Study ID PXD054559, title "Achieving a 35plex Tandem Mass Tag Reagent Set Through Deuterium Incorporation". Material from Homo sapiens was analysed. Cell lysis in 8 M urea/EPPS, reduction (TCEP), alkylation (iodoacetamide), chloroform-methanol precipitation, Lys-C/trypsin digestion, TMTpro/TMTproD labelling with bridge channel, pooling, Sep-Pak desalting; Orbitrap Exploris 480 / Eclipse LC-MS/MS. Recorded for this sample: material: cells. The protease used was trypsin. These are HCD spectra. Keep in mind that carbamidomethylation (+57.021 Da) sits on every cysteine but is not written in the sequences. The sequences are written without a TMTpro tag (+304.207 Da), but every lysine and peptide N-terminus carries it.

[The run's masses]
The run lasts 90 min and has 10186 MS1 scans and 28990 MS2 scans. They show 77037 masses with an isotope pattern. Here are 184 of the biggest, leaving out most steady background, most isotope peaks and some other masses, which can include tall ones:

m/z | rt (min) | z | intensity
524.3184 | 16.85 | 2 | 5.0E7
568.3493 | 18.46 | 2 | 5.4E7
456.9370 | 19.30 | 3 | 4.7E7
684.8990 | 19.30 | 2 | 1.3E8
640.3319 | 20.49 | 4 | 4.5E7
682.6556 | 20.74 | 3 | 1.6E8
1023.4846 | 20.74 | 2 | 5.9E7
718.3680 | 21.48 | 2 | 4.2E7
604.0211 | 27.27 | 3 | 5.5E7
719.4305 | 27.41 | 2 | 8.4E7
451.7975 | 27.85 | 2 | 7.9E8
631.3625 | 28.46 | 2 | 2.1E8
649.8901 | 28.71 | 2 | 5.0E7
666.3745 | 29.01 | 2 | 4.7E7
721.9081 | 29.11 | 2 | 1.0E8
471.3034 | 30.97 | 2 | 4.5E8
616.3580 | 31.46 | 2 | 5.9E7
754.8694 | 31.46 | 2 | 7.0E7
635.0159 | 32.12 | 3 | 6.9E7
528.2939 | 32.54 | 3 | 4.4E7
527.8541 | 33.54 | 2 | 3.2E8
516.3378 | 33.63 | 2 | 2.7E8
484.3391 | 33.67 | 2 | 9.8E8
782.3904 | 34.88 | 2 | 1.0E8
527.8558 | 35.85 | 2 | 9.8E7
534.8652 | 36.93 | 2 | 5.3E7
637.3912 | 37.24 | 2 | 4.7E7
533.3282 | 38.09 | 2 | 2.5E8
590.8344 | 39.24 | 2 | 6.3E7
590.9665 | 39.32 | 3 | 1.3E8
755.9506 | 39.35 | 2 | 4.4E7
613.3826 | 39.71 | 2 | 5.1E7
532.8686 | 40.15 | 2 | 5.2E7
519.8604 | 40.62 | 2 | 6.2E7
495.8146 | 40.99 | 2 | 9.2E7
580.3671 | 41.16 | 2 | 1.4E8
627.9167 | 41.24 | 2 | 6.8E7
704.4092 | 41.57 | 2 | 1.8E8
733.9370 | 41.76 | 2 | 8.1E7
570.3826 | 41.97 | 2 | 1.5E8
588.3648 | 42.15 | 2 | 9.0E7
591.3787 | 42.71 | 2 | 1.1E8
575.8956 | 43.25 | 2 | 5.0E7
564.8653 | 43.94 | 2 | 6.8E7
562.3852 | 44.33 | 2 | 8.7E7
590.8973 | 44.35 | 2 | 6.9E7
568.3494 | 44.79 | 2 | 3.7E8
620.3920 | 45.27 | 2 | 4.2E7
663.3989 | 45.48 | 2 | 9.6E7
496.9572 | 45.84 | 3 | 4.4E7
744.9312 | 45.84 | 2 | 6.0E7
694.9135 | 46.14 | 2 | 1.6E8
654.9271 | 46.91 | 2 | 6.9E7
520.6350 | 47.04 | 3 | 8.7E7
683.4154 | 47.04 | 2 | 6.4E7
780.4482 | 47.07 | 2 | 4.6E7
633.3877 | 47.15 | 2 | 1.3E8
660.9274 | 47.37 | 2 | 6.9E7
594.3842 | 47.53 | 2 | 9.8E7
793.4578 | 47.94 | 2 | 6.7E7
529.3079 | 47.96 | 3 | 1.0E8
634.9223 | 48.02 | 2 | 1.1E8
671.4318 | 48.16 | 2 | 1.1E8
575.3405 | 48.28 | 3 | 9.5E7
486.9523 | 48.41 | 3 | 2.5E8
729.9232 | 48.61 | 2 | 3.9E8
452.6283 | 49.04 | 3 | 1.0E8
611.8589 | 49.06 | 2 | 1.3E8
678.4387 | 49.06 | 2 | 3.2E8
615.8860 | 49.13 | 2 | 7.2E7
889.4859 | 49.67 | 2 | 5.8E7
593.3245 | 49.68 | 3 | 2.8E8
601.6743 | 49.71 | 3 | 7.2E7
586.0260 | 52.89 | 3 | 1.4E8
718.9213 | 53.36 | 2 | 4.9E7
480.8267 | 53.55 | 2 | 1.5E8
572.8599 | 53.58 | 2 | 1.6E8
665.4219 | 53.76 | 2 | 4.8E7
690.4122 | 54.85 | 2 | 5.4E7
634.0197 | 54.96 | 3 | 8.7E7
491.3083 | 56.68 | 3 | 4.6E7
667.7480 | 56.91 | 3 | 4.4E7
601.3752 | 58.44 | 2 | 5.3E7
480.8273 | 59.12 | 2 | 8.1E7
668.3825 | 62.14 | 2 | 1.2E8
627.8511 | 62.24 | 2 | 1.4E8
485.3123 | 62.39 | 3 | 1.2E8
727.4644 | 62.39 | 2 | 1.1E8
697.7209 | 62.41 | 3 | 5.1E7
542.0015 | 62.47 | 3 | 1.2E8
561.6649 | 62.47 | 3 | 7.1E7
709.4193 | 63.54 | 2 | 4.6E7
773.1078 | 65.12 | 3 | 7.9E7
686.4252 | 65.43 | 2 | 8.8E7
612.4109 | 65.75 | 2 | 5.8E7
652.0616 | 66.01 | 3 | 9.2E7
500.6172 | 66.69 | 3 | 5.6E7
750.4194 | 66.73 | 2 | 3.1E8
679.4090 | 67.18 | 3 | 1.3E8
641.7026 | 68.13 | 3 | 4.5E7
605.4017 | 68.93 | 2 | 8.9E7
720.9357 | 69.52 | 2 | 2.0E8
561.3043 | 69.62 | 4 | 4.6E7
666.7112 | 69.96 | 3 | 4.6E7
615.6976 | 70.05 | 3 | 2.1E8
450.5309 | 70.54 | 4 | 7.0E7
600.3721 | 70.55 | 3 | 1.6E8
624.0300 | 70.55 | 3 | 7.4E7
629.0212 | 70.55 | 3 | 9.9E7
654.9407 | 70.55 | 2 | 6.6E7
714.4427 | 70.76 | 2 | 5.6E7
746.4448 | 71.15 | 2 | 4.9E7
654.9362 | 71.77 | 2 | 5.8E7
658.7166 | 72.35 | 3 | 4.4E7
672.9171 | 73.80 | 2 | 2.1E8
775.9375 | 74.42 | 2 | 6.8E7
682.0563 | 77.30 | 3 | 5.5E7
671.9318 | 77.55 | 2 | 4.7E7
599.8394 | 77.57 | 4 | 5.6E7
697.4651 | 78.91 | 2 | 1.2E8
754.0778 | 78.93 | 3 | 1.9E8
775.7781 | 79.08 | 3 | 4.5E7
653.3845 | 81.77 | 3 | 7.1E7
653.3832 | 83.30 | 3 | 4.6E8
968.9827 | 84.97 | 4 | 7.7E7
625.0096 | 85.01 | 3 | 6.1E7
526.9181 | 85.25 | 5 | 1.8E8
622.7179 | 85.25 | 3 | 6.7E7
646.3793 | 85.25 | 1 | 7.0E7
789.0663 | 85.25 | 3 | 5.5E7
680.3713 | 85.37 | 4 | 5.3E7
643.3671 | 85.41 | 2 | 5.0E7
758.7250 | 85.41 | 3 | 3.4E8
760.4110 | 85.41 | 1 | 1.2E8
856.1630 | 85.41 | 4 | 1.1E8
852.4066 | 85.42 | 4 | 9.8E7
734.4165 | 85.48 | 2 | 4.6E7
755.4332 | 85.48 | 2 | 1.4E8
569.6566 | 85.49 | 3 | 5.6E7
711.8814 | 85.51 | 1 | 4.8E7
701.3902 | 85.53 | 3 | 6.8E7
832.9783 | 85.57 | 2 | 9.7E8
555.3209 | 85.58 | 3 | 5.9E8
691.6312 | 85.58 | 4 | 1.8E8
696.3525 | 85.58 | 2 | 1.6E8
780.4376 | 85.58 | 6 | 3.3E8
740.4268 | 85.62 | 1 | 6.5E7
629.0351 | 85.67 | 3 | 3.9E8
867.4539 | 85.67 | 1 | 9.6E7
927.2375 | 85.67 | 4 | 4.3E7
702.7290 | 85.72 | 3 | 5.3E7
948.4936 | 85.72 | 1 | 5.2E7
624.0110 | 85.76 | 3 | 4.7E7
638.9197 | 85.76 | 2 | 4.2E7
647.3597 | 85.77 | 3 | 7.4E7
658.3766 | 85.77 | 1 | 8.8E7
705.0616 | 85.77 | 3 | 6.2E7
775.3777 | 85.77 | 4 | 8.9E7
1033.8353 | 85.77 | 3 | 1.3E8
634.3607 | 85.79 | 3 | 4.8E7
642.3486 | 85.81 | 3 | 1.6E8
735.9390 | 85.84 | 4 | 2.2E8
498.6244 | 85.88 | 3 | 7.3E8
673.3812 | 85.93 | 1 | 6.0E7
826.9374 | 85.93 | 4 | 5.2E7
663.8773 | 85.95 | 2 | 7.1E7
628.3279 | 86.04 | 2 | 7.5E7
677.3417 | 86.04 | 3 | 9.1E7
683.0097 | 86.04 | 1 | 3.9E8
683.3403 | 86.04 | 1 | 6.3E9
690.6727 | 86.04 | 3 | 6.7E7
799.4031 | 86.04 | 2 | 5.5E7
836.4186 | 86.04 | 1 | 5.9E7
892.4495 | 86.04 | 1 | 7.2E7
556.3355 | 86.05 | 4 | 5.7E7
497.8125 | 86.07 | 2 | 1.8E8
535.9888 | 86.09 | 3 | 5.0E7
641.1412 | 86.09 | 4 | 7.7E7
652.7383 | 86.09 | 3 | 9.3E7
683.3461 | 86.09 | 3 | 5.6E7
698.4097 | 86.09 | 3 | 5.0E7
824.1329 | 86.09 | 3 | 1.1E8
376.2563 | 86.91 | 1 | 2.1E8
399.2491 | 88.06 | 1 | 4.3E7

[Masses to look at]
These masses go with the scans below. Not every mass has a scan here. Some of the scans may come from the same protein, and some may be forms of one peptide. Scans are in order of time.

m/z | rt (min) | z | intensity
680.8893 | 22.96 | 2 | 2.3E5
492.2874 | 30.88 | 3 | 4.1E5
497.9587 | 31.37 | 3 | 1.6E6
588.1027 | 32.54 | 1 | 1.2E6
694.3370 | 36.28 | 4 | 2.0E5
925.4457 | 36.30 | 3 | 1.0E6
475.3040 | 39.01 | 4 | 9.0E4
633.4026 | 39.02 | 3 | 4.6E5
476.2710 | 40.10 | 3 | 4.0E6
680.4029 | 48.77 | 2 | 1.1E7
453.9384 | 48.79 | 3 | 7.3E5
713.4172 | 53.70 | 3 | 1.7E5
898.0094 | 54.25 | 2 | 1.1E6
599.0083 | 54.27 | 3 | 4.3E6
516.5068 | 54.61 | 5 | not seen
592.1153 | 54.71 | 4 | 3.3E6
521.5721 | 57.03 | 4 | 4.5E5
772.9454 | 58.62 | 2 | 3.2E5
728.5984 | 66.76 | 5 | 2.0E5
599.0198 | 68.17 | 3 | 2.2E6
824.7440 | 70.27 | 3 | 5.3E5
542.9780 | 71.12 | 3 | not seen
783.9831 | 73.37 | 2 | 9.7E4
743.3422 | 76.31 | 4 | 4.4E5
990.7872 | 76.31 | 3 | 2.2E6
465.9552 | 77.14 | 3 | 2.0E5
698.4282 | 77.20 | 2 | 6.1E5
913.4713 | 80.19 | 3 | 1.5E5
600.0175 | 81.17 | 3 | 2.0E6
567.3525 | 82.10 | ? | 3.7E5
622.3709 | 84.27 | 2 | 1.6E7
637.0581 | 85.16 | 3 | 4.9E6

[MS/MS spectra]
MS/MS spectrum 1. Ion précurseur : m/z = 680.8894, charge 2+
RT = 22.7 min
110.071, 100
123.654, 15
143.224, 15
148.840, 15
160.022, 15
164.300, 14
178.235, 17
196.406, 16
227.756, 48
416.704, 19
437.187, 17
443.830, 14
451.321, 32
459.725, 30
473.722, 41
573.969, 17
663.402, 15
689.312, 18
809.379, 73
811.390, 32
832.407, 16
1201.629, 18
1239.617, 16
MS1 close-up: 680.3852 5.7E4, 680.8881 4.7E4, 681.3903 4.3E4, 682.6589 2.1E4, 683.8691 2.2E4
Assignments: no assignments
Match: none found

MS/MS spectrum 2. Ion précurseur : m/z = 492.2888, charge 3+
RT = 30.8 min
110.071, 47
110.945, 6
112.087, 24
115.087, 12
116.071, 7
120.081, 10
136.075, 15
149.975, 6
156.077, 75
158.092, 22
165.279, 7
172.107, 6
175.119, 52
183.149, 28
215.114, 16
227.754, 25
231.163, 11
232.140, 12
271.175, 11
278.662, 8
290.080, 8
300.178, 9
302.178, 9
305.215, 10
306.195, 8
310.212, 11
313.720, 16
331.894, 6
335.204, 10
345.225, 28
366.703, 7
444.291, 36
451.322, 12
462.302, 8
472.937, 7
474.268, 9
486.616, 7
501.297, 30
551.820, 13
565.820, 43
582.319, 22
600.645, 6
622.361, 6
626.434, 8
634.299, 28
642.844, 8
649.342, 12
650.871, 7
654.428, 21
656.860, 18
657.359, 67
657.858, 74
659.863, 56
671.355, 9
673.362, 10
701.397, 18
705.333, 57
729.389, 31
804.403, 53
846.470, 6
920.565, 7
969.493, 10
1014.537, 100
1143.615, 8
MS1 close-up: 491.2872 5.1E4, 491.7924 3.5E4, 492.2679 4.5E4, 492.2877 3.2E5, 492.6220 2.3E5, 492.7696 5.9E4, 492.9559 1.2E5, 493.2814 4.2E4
Assignments: 175.119 (y1 +R); 232.140 (y2 +G); 345.225 (y3 +L); 474.268 (y4 +E); 634.299 (y5 +C); 705.333 (y6 +A); 804.403 (y7 +V); 1014.537 (y9 +PI); 231.163 (b1++ +R); 501.297 (b6++); 565.820 (b7++ +E); 622.361 (b8++ +L); 650.871 (b9++ +G); 158.092 (y1-NH3); 215.114 (y2-NH3); 271.175 (b2-NH3++); 654.428 (b3-NH3); 486.616 (parent-NH3+++); 310.212 (PIV internal); 112.087 (imm R-NH3); 305.215 (whole tag)
Match: RPIVACELGR
Chance of being right: 99%
From: Replication termination factor 2 (RTF2, Q9BY42)

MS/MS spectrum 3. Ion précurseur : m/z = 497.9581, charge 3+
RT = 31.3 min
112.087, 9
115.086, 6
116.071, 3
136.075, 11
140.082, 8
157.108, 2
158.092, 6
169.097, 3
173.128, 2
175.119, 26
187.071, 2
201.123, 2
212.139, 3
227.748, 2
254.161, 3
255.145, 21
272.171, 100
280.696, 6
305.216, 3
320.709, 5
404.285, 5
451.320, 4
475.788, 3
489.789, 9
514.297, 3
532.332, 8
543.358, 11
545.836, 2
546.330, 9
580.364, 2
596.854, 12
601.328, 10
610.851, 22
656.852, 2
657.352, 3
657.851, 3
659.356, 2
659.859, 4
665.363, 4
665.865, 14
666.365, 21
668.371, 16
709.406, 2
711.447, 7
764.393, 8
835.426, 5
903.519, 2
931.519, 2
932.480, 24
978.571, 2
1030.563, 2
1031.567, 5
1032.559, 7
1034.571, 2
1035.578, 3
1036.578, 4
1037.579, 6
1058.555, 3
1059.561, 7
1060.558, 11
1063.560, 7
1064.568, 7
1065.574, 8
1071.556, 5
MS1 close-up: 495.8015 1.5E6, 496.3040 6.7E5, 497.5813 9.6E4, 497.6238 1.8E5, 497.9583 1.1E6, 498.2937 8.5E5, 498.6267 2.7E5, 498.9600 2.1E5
Assignments: 175.119 (y1 +R); 272.171 (y2 +P); 514.297 (y4 +LE); 601.328 (y5 +S); 764.393 (y6 +Y); 835.426 (y7 +A); 932.480 (y8 +P); 404.285 (b1 +V); 280.696 (b2++ +R); 978.571 (b6); 489.789 (b6++); 546.330 (b7++ +L); 610.851 (b8++ +E); 157.108 (y1-H2O); 158.092 (y1-NH3); 254.161 (y2-H2O); 255.145 (y2-NH3); 1071.556 (y9-NH3); 543.358 (b2-NH3); 320.709 (b3-NH3++); 711.447 (b4-NH3); 169.097 (PA internal); 173.128 (SL-CO internal); 201.123 (SL internal); 112.087 (imm R-NH3); 136.075 (imm Y); 305.216 (whole tag)
Match: VRPAYSLEPR
Chance of being right: 99%
From: RNA-binding protein 15 (RBM15, Q96T37)

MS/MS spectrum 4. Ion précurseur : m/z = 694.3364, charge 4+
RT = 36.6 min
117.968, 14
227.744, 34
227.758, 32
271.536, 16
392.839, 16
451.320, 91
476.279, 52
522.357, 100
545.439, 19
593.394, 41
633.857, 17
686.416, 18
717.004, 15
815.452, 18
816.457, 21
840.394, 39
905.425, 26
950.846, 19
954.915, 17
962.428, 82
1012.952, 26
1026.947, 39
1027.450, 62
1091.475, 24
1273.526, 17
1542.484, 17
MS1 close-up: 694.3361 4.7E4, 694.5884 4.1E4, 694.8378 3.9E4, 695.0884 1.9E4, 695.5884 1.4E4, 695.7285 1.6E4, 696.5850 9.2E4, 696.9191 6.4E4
Assignments: 451.320 (y1 +K); 522.357 (y2 +A); 593.394 (y3 +A); 476.279 (b2 +NG); 686.416 (b4 +PL); 815.452 (b5 +E); 840.394 (b12++); 962.428 (b14++ +ED); 1026.947 (b15++ +E); 1091.475 (b16++ +E); 1027.450 (b15++ 13C)
Match: NGPLEEDGERYDEDEEAAK
Chance of being right: 99%
From: Glycogen [starch] synthase, muscle (GYS1, P13807)

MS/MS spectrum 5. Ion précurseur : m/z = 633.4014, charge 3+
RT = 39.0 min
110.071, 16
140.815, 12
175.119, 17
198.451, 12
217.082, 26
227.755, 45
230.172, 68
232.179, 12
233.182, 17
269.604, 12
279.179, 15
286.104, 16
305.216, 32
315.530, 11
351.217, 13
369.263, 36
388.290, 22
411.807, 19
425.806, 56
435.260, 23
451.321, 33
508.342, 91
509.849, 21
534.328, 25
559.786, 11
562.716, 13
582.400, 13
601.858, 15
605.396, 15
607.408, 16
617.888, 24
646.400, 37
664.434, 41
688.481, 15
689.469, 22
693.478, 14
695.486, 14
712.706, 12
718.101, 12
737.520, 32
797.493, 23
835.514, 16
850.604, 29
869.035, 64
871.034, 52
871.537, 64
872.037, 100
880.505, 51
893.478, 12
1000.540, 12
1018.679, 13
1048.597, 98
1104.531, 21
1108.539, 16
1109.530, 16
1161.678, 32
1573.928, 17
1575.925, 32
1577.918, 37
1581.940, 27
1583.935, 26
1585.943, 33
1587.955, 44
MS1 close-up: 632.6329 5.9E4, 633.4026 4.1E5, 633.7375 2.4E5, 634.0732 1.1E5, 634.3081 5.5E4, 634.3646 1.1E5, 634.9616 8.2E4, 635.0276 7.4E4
Assignments: 451.321 (y1 +K); 508.342 (y2 +G); 607.408 (y3 +V); 664.434 (y4 +G); 880.505 (y6 +SE); 1048.597 (y8 +PA); 1161.678 (y9 +L); 737.520 (b1 +K); 369.263 (b1++); 850.604 (b2 +L); 425.806 (b2++); 1018.679 (b4 +PA); 509.849 (b4++); 617.888 (b6++ +SE); 646.400 (b7++ +G); 305.216 (whole tag)
Match: KLPASEGVGK
Chance of being right: 99%
From: WD repeat-containing protein 7 (WDR7, Q9Y4E6)

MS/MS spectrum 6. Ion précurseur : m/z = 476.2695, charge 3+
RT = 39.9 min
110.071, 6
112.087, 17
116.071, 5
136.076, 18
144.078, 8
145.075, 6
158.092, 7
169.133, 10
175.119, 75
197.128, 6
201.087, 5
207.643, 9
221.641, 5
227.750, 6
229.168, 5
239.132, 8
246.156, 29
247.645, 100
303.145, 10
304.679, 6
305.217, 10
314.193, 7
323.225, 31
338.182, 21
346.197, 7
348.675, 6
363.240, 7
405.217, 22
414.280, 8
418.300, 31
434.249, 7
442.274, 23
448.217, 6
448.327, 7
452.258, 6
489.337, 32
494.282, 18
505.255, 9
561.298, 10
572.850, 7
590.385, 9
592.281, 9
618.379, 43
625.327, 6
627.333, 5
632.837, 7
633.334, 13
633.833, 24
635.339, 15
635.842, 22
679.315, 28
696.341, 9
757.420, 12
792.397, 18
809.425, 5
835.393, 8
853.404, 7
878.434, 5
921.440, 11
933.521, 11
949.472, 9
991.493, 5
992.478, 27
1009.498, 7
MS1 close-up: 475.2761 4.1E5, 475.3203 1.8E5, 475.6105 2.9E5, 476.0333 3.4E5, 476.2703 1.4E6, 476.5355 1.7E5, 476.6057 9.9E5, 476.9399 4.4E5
Assignments: 175.119 (y1 +R); 494.282 (y3 +YR); 247.645 (y3++); 696.341 (y5 +SD); 348.675 (y5++); 809.425 (y6 +L); 405.217 (y6++); 1009.498 (y8 +AE); 505.255 (y8++); 418.300 (b1 +L); 489.337 (b2 +A); 618.379 (b3 +E); 933.521 (b6 +LSD); 158.092 (y1-NH3); 314.193 (y2-NH3); 239.132 (y3-NH3++); 592.281 (y4-NH3); 679.315 (y5-NH3); 792.397 (y6-NH3); 921.440 (y7-NH3); 991.493 (y8-H2O); 992.478 (y8-NH3); 590.385 (a3); 201.087 (AE internal); 112.087 (imm R-NH3); 136.076 (imm Y)
Match: LAELSDYRR
Chance of being right: 99%
From: RNA-binding protein 14 (RBM14, Q96PK6)

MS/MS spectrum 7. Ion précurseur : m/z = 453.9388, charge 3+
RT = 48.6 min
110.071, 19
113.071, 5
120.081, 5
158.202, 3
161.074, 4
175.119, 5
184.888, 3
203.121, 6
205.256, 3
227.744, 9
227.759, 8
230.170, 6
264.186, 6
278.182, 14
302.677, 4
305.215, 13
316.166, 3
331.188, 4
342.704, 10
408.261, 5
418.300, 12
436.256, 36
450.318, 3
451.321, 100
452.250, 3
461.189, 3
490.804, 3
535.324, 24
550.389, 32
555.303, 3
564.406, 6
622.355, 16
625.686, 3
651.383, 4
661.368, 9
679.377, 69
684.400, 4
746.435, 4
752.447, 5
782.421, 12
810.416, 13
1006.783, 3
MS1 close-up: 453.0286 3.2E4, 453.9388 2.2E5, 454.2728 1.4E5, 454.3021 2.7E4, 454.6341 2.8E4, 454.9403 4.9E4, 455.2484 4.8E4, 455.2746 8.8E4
Assignments: 451.321 (y1 +K); 550.389 (y2 +V); 436.256 (b1 +M); 535.324 (b2 +V); 622.355 (b3 +S); 679.377 (b4 +G); 810.416 (b5 +M); 661.368 (b4-H2O); 408.261 (a1); 651.383 (a4); 782.421 (a5); 305.215 (whole tag)
Match: MVSGMVK
Chance of being right: 99%
From: Lysine--tRNA ligase (KARS1, Q15046)

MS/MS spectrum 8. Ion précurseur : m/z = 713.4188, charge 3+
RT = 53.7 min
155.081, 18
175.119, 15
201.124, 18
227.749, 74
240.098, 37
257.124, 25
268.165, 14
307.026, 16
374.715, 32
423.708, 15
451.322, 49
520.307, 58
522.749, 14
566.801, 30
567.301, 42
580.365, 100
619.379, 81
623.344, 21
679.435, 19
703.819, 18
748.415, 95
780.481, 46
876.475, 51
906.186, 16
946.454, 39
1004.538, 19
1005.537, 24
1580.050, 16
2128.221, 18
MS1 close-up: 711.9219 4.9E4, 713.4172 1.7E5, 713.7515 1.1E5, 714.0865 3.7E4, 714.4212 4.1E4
Assignments: 451.322 (y1 +K); 580.365 (y2 +E); 679.435 (y3 +V); 780.481 (y4 +T); 520.307 (b2 +SQ); 619.379 (b3 +V); 748.415 (b4 +E); 876.475 (b5 +Q); 1004.538 (b6 +Q); 201.124 (TV internal); 257.124 (QQ internal)
Match: SQVEQQQLITVEK
Chance of being right: 99%
From: ATPase family AAA domain-containing protein 2 (ATAD2, Q6PL18)

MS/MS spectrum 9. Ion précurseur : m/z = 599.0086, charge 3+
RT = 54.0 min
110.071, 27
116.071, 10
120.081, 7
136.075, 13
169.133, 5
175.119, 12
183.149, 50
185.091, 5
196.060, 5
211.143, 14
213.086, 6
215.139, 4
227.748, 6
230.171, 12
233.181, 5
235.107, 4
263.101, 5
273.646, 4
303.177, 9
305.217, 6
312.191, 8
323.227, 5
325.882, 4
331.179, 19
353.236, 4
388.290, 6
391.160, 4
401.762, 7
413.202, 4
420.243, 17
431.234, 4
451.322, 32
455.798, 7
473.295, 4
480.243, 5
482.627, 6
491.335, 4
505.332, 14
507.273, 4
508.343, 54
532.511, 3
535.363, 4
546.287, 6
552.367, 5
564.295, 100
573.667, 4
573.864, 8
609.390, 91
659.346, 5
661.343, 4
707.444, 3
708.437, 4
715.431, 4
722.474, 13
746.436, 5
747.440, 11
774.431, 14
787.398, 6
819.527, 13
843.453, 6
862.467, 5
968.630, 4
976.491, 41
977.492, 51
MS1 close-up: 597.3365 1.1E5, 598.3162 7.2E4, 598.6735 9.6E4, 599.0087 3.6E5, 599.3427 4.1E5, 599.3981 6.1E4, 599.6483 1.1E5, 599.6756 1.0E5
Assignments: 451.322 (y1 +K); 508.343 (y2 +G); 609.390 (y3 +T); 722.474 (y4 +I); 819.527 (y5 +P); 420.243 (b1 +D); 507.273 (b2 +S); 564.295 (b3 +G); 661.343 (b4 +P); 774.431 (b5 +L); 976.491 (b7 +SD); 546.287 (b3-H2O); 843.453 (b6-H2O); 746.436 (a5); 183.149 (PL-CO internal); 185.091 (DP-CO internal); 211.143 (PL internal); 213.086 (DP internal); 215.139 (IT internal); 312.191 (PIT internal); 413.202 (PLSD internal); 305.217 (whole tag); 977.492 (b7 13C)
Match: DSGPLSDPITGK
Chance of being right: 99%
From: ATP-dependent RNA helicase DHX30 (DHX30, Q7L2E3)

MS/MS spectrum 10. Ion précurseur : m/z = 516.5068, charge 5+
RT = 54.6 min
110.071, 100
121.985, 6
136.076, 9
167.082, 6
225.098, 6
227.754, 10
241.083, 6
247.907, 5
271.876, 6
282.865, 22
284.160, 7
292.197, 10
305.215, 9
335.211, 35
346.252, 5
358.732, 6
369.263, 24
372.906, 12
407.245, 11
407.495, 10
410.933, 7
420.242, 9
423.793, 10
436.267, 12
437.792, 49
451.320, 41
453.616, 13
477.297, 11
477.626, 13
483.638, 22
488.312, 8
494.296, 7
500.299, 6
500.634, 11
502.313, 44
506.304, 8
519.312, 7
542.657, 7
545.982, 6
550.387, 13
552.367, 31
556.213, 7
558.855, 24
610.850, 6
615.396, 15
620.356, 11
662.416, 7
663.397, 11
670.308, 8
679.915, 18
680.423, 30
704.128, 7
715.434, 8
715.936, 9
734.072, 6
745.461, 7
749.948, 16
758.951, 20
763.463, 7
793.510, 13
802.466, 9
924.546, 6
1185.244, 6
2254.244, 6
Assignments: 451.320 (y1 +K); 552.367 (y2 +T); 680.423 (y3 +Q); 793.510 (y4 +I); 924.546 (y5 +M); 369.263 (b1++ +K); 437.792 (b2++ +H); 292.197 (b2+++); 502.313 (b3++ +E); 335.211 (b3+++); 558.855 (b4++ +I); 372.906 (b4+++); 615.396 (b5++ +L); 679.915 (b6++ +E); 453.616 (b6+++); 715.434 (b7++ +A); 477.297 (b7+++); 758.951 (b8++ +S); 506.304 (b8+++); 662.416 (y3-H2O); 663.397 (y3-NH3); 749.948 (b8-H2O++); 225.098 (SH internal); 110.071 (imm H); 305.215 (whole tag); 715.936 (b7++ 13C)
Match: KHEILEASHMIQTK at M+1
Chance of being right: 99%
From: Progesterone-induced-blocking factor 1 (PIBF1, Q8WXW3)

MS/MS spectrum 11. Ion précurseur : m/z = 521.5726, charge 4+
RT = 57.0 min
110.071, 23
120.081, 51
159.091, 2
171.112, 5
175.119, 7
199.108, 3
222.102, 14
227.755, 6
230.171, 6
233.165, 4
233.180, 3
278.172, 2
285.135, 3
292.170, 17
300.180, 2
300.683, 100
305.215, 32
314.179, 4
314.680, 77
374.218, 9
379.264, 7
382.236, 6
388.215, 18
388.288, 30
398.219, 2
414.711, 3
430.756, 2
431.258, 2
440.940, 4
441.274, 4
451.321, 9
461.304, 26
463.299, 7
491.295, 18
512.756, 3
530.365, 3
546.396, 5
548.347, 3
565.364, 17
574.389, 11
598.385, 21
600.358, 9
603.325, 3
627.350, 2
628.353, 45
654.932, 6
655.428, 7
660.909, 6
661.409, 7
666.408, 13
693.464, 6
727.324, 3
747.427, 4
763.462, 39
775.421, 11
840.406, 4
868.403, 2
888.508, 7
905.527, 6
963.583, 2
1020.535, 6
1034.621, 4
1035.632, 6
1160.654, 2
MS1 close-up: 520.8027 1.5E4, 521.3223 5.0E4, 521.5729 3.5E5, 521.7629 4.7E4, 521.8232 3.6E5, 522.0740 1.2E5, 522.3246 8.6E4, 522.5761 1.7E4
Assignments: 451.321 (y1 +K); 565.364 (y2 +N); 666.408 (y3 +T); 763.462 (y4 +P); 382.236 (y4++); 598.385 (y5++ +K); 654.932 (y6++ +I); 491.295 (b1 +W); 628.353 (b2 +H); 314.680 (b2++); 775.421 (b3 +F); 388.215 (b3++); 888.508 (b4 +I); 660.909 (b5++ +K); 440.940 (b5+++); 463.299 (a1); 600.358 (a2); 747.427 (a3); 171.112 (PT-CO internal); 199.108 (PT internal); 285.135 (HF internal); 398.219 (HFI internal); 530.365 (KP internal); 546.396 (IK internal); 693.464 (FIK internal); 110.071 (imm H); 120.081 (imm F); 159.091 (imm W); 305.215 (whole tag); 441.274 (b5+++ 13C); 661.409 (b5++ 13C)
Match: WHFIKPTNK
Chance of being right: 99%
From: RELT-like protein 1 (RELL1, Q8IUW5)

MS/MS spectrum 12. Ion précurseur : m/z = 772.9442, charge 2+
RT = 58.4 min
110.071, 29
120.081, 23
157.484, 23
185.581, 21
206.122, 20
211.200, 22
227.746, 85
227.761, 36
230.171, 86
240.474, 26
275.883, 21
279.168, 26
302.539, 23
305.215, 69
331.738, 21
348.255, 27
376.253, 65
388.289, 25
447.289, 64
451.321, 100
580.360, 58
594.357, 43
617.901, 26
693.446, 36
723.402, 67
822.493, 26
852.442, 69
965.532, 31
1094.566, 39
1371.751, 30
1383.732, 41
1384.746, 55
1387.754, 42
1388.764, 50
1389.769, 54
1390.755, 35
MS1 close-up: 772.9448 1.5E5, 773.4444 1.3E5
Assignments: 451.321 (y1 +K); 580.360 (y2 +E); 693.446 (y3 +L); 822.493 (y4 +E); 376.253 (b1 +A); 447.289 (b2 +A); 594.357 (b3 +F); 723.402 (b4 +E); 852.442 (b5 +E); 965.532 (b6 +L); 1094.566 (b7 +E); 348.255 (a1); 120.081 (imm F); 305.215 (whole tag)
Match: AAFEELEK
Chance of being right: 99%
From: Golgin subfamily A member 4 (GOLGA4, Q13439)

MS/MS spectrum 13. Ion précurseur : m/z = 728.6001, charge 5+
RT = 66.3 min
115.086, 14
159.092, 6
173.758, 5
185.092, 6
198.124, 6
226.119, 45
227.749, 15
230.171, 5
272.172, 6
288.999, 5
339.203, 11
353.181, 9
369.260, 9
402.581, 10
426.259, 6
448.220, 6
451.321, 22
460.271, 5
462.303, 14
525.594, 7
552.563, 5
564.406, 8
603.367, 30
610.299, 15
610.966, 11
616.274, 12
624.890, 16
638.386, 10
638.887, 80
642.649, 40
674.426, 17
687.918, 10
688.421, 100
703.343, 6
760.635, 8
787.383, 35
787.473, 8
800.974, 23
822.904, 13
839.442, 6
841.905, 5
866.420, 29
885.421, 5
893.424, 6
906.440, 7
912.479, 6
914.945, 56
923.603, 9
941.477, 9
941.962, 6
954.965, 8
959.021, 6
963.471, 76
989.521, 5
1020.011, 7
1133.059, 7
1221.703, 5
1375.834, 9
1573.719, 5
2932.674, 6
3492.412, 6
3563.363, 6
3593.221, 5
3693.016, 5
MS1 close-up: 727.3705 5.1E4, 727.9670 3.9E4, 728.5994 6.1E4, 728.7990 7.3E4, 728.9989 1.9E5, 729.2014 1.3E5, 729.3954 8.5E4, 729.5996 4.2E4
Assignments: 272.172 (y2 +PR); 703.343 (y12++); 787.383 (y14++ +PA); 822.904 (y15++ +A); 866.420 (y16++ +S); 914.945 (y17++ +P); 610.299 (y17+++); 963.471 (y18++ +P); 642.649 (y18+++); 1020.011 (y19++ +L); 369.260 (b1++ +K); 923.603 (b2 +W); 462.303 (b2++); 603.367 (b5++ +PQG); 638.887 (b6++ +A); 1375.834 (b7 +V); 688.421 (b7++); 800.974 (b9++ +PQ); 839.442 (y7-NH3); 906.440 (y17-NH3++); 954.965 (y18-NH3++); 185.092 (PS internal); 198.124 (PQ-CO internal); 226.119 (PQ internal); 339.203 (PQL internal); 353.181 (PPSA internal); 159.092 (imm W)
Match: KWPQGAVPQLPPSAPATSEMTTTPERPR
Chance of being right: 90%
From: Multifunctional protein CAD (CAD, P27708)

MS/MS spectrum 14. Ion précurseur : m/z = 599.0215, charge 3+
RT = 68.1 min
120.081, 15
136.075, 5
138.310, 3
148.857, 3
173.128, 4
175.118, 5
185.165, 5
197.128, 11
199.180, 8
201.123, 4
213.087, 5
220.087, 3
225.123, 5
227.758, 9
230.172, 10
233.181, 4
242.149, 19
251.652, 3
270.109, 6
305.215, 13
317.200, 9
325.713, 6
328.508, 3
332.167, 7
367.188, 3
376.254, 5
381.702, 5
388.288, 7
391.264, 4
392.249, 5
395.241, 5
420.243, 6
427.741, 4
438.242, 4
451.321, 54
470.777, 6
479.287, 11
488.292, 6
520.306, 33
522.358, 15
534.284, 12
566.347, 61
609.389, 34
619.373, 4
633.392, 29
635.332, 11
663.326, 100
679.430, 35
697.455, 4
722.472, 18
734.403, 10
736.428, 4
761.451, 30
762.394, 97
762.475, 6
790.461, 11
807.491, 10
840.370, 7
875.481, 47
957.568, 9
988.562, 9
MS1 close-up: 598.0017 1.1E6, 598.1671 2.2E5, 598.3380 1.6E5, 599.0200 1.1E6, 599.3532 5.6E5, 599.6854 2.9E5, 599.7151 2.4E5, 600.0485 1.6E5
Assignments: 451.321 (y1 +K); 566.347 (y2 +D); 679.430 (y3 +I); 807.491 (y4 +Q); 420.243 (b1 +D); 534.284 (b2 +N); 663.326 (b3 +E); 762.394 (b4 +V); 875.481 (b5 +L); 988.562 (b6 +L); 790.461 (y4-NH3); 395.241 (y4-H2O++); 392.249 (a1); 635.332 (a3); 734.403 (a4); 242.149 (LQ internal); 305.215 (whole tag)
Match: DNEVLLQIDK
Chance of being right: 99%
From: TBC1 domain family member 13 (TBC1D13, Q9NVG8)

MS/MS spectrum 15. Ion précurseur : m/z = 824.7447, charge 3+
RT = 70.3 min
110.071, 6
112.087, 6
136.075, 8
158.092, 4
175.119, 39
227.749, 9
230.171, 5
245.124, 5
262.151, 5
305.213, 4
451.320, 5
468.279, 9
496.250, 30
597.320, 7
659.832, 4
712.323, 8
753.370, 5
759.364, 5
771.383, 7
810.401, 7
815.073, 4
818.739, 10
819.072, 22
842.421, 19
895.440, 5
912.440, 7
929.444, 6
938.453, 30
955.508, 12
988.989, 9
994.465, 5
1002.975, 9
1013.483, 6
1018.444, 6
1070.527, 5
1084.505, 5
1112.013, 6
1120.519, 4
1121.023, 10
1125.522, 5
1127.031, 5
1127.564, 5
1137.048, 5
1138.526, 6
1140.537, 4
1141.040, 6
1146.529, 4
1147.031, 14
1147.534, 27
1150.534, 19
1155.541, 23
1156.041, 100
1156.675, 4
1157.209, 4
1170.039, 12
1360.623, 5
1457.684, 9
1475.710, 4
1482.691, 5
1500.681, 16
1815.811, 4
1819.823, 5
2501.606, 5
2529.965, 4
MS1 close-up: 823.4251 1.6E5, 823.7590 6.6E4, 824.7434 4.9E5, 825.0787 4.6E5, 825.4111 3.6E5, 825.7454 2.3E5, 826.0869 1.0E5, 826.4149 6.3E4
Assignments: no assignments
Match: unassigned

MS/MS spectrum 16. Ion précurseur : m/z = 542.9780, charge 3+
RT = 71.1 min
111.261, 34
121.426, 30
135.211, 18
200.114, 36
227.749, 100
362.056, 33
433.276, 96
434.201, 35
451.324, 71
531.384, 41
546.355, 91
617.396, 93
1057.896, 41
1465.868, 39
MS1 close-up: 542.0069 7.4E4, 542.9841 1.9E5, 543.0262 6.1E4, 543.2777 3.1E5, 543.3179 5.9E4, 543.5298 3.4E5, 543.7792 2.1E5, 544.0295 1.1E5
Assignments: no assignments
Match: unassigned

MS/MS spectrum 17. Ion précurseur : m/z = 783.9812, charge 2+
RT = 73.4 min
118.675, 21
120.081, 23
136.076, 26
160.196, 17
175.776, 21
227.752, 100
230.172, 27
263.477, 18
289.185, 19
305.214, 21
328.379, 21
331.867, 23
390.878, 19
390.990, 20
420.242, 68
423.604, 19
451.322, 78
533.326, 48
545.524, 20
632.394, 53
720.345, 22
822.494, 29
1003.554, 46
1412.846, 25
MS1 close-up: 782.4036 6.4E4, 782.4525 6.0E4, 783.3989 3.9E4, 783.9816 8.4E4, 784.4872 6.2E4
Assignments: 451.322 (y1 +K); 822.494 (y4 +EEI); 420.242 (b1 +D); 533.326 (b2 +I); 632.394 (b3 +V); 305.214 (whole tag)
Match: DIVLEEIK
Chance of being right: 90%
From: Molybdenum cofactor biosynthesis protein 1 (MOCS1, Q9NZB8)

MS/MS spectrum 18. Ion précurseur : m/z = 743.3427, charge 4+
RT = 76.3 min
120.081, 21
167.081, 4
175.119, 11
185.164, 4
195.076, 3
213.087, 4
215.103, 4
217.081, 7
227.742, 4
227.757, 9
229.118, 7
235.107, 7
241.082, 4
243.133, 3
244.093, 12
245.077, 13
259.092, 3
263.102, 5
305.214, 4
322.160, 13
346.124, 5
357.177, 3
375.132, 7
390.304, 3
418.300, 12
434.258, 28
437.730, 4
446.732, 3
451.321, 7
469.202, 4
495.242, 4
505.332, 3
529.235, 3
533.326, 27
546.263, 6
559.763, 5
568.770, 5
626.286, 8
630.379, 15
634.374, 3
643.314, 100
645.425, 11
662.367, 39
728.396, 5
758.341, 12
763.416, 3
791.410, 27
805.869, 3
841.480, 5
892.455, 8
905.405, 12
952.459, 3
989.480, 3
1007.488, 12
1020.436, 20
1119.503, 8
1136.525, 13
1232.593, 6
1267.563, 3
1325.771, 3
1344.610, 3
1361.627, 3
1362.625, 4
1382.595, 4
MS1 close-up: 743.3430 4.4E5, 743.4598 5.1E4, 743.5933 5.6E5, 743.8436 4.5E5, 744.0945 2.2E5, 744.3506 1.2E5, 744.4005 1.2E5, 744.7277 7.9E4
Assignments: 175.119 (y1 +R); 546.263 (y4 +NQE); 643.314 (y5 +P); 322.160 (y5++); 758.341 (y6 +D); 905.405 (y7 +F); 1020.436 (y8 +D); 1119.503 (y9 +V); 1232.593 (y10 +L); 1361.627 (y11 +E); 434.258 (b1 +E); 533.326 (b2 +V); 662.367 (b3 +E); 791.410 (b4 +E); 892.455 (b5 +T); 1007.488 (b6 +D); 1136.525 (b7 +E); 1267.563 (b8 +M); 1382.595 (b9 +D); 529.235 (y4-NH3); 626.286 (y5-NH3); 1344.610 (y11-NH3); 989.480 (b6-H2O); 505.332 (a2); 634.374 (a3); 763.416 (a4); 213.087 (DP internal); 215.103 (VD internal); 217.081 (TD internal); 229.118 (VE internal); 235.107 (DF-CO internal); 241.082 (EE-H2O internal); 243.133 (EL internal); 244.093 (DQ internal); 245.077 (DE internal); 259.092 (EE internal); 263.102 (DF internal); 346.124 (ETD internal); 357.177 (QVE internal); 375.132 (MDQ internal); 469.202 (PNQE internal); 120.081 (imm F); 305.214 (whole tag); 1362.625 (y11 13C)
Match: EVEETDEMDQVELVDFDPNQER
Chance of being right: 99%
From: DnaJ homolog subfamily A member 1 (DNAJA1, P31689)

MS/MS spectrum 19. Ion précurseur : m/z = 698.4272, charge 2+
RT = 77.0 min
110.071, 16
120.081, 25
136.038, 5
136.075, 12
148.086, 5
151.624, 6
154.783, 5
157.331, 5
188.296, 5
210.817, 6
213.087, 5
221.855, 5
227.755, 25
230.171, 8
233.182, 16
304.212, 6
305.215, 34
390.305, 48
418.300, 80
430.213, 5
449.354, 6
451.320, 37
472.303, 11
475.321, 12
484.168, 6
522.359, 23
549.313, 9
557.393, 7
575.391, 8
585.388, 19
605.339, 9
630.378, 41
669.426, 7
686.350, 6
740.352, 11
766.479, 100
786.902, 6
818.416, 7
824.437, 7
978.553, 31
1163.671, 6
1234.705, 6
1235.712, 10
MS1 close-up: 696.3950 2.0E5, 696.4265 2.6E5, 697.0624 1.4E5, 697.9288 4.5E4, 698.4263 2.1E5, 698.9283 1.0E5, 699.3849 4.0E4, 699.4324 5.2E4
Assignments: 451.320 (y1 +K); 522.359 (y2 +A); 669.426 (y3 +F); 766.479 (y4 +P); 978.553 (y6 +PD); 418.300 (b1 +L); 630.378 (b3 +PD); 390.305 (a1); 213.087 (PD internal); 120.081 (imm F); 305.215 (whole tag)
Match: LPDPFAK
Chance of being right: 95%
From: E3 ubiquitin-protein ligase SMURF1 (SMURF1, Q9HCE7) (or a close relative)

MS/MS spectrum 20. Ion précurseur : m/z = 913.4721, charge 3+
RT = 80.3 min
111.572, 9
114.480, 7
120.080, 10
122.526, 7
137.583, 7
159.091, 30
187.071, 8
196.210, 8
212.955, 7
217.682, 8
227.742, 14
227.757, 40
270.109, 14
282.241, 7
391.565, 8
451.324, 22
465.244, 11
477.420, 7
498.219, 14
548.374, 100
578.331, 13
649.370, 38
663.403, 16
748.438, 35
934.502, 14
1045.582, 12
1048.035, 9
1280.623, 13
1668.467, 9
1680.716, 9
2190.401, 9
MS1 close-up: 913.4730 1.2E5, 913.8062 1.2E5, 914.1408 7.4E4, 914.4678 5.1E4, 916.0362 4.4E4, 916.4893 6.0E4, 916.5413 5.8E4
Assignments: 451.324 (y1 +K); 548.374 (y2 +P); 663.403 (y3 +D); 1045.582 (y7); 465.244 (b1 +C); 578.331 (b2 +I); 649.370 (b3 +A); 748.438 (b4 +V); 934.502 (b6 +GE); 1280.623 (b10); 187.071 (GE internal); 270.109 (PDG internal); 498.219 (PDGID internal); 159.091 (imm W)
Match: CIAVGESDGSIWNPDGIDPK
Chance of being right: 99%
From: Glutamate dehydrogenase 1, mitochondrial (GLUD1, P00367) (or a close relative)

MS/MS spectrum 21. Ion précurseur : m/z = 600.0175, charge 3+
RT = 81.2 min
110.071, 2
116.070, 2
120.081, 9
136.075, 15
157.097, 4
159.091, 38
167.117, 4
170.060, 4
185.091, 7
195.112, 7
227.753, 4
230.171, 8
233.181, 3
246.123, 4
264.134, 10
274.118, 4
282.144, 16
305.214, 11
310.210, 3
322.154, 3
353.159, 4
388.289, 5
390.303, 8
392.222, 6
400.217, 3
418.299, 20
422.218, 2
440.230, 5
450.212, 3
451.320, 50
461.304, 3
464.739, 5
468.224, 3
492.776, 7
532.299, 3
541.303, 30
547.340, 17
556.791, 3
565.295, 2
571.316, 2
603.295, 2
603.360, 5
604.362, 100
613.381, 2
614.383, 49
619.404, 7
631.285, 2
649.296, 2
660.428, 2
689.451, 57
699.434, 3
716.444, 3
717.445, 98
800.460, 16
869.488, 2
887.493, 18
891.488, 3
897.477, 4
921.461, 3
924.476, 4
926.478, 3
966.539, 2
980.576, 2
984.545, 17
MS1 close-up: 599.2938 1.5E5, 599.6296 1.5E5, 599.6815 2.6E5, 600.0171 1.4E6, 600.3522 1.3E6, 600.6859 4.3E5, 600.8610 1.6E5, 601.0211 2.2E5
Assignments: 451.320 (y1 +K); 614.383 (y2 +Y); 800.460 (y3 +W); 887.493 (y4 +S); 984.545 (y5 +P); 492.776 (y5++); 541.303 (y6++ +P); 418.299 (b1 +L); 547.340 (b2 +E); 604.362 (b3 +G); 717.445 (b4 +L); 392.222 (y3-NH3++); 869.488 (y4-H2O); 966.539 (y5-H2O); 532.299 (y6-H2O++); 699.434 (b4-H2O); 980.576 (b7-H2O); 390.303 (a1); 689.451 (a4); 157.097 (PS-CO internal); 167.117 (PP-CO internal); 185.091 (PS internal); 195.112 (PP internal); 246.123 (SW-CO internal); 264.134 (PPS-H2O internal); 274.118 (SW internal); 282.144 (PPS internal); 468.224 (PPSW internal); 631.285 (PPSWY internal); 136.075 (imm Y); 159.091 (imm W); 305.214 (whole tag)
Match: LEGLPPSWYK
Chance of being right: 99%
From: Polyglutamine-binding protein 1 (PQBP1, O60828)

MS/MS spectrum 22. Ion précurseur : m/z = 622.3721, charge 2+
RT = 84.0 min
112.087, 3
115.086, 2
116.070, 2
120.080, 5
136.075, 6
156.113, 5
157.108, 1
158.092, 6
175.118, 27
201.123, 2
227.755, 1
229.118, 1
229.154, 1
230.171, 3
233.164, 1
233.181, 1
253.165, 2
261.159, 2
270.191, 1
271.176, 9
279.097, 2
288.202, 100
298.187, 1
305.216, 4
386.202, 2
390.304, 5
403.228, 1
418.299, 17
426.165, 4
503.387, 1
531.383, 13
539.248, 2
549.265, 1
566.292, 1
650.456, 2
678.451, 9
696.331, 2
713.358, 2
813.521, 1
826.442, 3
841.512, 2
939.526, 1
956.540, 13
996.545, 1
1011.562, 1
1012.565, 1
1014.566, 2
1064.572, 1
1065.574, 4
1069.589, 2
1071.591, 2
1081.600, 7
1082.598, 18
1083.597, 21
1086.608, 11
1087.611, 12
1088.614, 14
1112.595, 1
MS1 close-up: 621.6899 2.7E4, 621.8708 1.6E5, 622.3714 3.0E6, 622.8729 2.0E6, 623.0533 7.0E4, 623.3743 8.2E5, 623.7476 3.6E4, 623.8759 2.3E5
Assignments: 175.118 (y1 +R); 288.202 (y2 +L); 403.228 (y3 +D); 566.292 (y4 +Y); 713.358 (y5 +F); 826.442 (y6 +I); 418.299 (b1 +L); 531.383 (b2 +I); 678.451 (b3 +F); 841.512 (b4 +Y); 956.540 (b5 +D); 157.108 (y1-H2O); 158.092 (y1-NH3); 270.191 (y2-H2O); 271.176 (y2-NH3); 386.202 (y3-NH3); 549.265 (y4-NH3); 696.331 (y5-NH3); 390.304 (a1); 503.387 (a2); 650.456 (a3); 813.521 (a4); 201.123 (DL-CO internal); 229.118 (DL internal); 233.164 (IF-CO internal); 261.159 (IF internal); 279.097 (YD internal); 426.165 (FYD internal); 539.248 (IFYD internal); 112.087 (imm R-NH3); 120.080 (imm F); 136.075 (imm Y); 305.216 (whole tag)
Match: LIFYDLR
Chance of being right: 95%
From: Lysine--tRNA ligase (KARS1, Q15046) (or a close relative)

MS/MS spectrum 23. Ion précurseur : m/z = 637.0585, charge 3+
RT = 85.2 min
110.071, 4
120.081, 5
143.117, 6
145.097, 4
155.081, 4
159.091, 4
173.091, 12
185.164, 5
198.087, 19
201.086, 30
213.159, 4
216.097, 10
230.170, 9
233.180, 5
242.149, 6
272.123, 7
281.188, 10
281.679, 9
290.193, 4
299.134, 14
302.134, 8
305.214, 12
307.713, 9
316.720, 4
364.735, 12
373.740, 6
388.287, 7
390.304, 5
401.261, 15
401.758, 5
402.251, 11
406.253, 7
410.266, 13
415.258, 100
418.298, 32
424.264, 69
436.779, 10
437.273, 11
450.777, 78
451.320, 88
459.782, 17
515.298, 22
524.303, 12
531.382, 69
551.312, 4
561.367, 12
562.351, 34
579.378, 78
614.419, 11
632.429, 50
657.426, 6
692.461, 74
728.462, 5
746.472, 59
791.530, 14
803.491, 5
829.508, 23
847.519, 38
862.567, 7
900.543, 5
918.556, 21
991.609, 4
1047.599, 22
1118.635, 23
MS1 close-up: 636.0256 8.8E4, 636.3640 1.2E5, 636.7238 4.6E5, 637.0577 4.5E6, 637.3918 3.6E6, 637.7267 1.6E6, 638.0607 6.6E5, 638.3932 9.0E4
Assignments: 451.320 (y1 +K); 579.378 (y2 +Q); 290.193 (y2++); 692.461 (y3 +L); 791.530 (y4 +V); 862.567 (y5 +A); 991.609 (y6 +E); 418.298 (b1 +L); 531.382 (b2 +I); 632.429 (b3 +T); 746.472 (b4 +N); 847.519 (b5 +T); 918.556 (b6 +A); 1047.599 (b7 +E); 1118.635 (b8 +A); 561.367 (y2-H2O); 562.351 (y2-NH3); 281.679 (y2-NH3++); 614.419 (b3-H2O); 728.462 (b4-H2O); 829.508 (b5-H2O); 900.543 (b6-H2O); 390.304 (a1); 145.097 (TA-CO internal); 155.081 (TA-H2O internal); 173.091 (TA internal); 185.164 (VL-CO internal); 198.087 (TN-H2O internal); 201.086 (AE internal); 213.159 (VL internal); 216.097 (TN internal); 242.149 (LQ internal); 272.123 (AEA internal); 302.134 (TAE internal); 305.214 (whole tag)
Match: LITNTAEAVLQK
Chance of being right: 99%
From: ATPase family AAA domain-containing protein 2 (ATAD2, Q6PL18)

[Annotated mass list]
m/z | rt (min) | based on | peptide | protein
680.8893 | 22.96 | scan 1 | unlabelled | -
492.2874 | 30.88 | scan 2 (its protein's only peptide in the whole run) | RPIVACELGR | RTF2 (rests on one peptide)
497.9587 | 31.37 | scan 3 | VRPAYSLEPR | RBM15
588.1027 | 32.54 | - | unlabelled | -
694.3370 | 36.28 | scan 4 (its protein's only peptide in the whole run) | NGPLEEDGERYDEDEEAAK | GYS1 (rests on one peptide)
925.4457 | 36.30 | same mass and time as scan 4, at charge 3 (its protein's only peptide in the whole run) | NGPLEEDGERYDEDEEAAK | GYS1 (rests on one peptide)
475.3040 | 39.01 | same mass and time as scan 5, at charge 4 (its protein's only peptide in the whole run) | KLPASEGVGK | WDR7 (rests on one peptide)
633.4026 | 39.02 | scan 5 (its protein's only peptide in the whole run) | KLPASEGVGK | WDR7 (rests on one peptide)
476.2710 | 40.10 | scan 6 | LAELSDYRR | RBM14
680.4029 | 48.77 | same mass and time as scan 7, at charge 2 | MVSGMVK | KARS1
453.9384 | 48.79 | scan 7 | MVSGMVK | KARS1
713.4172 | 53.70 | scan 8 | SQVEQQQLITVEK | ATAD2
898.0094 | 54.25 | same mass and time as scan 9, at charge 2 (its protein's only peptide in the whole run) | DSGPLSDPITGK | DHX30 (rests on one peptide)
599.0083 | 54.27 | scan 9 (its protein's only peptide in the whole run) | DSGPLSDPITGK | DHX30 (rests on one peptide)
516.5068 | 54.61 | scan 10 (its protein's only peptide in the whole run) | KHEILEASHMIQTK at M+1 | PIBF1 (rests on one peptide)
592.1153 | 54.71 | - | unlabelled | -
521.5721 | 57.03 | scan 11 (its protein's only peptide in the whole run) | WHFIKPTNK | RELL1 (rests on one peptide)
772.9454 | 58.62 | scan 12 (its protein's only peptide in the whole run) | AAFEELEK | GOLGA4 (rests on one peptide)
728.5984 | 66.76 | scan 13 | KWPQGAVPQLPPSAPATSEMTTTPERPR | CAD
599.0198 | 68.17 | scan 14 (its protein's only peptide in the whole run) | DNEVLLQIDK | TBC1D13 (rests on one peptide)
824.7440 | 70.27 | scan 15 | unlabelled | -
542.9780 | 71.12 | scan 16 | unlabelled | -
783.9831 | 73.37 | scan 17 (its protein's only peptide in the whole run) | DIVLEEIK | MOCS1 (rests on one peptide)
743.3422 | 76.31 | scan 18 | EVEETDEMDQVELVDFDPNQER | DNAJA1
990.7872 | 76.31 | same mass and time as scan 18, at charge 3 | EVEETDEMDQVELVDFDPNQER | DNAJA1
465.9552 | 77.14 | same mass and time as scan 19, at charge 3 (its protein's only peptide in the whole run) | LPDPFAK | SMURF1 (or a close relative) (rests on one peptide)
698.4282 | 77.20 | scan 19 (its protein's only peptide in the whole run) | LPDPFAK | SMURF1 (or a close relative) (rests on one peptide)
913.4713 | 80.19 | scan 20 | CIAVGESDGSIWNPDGIDPK | GLUD1 (or a close relative)
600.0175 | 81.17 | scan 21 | LEGLPPSWYK | PQBP1
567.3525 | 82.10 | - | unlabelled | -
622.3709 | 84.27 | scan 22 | LIFYDLR | KARS1 (or a close relative)
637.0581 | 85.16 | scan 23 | LITNTAEAVLQK | ATAD2

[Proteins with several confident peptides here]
- Scans 7 and 22: 2 peptides of Lysine--tRNA ligase (KARS1, Q15046). These scans cover residues 142-148 and 357-363 of its 597 residues. 1 of the peptides could also come from a close relative.
- Scans 8 and 23: 2 peptides of ATPase family AAA domain-containing protein 2 (ATAD2, Q6PL18). These scans cover residues 176-187 and 1302-1314 of its 1390 residues.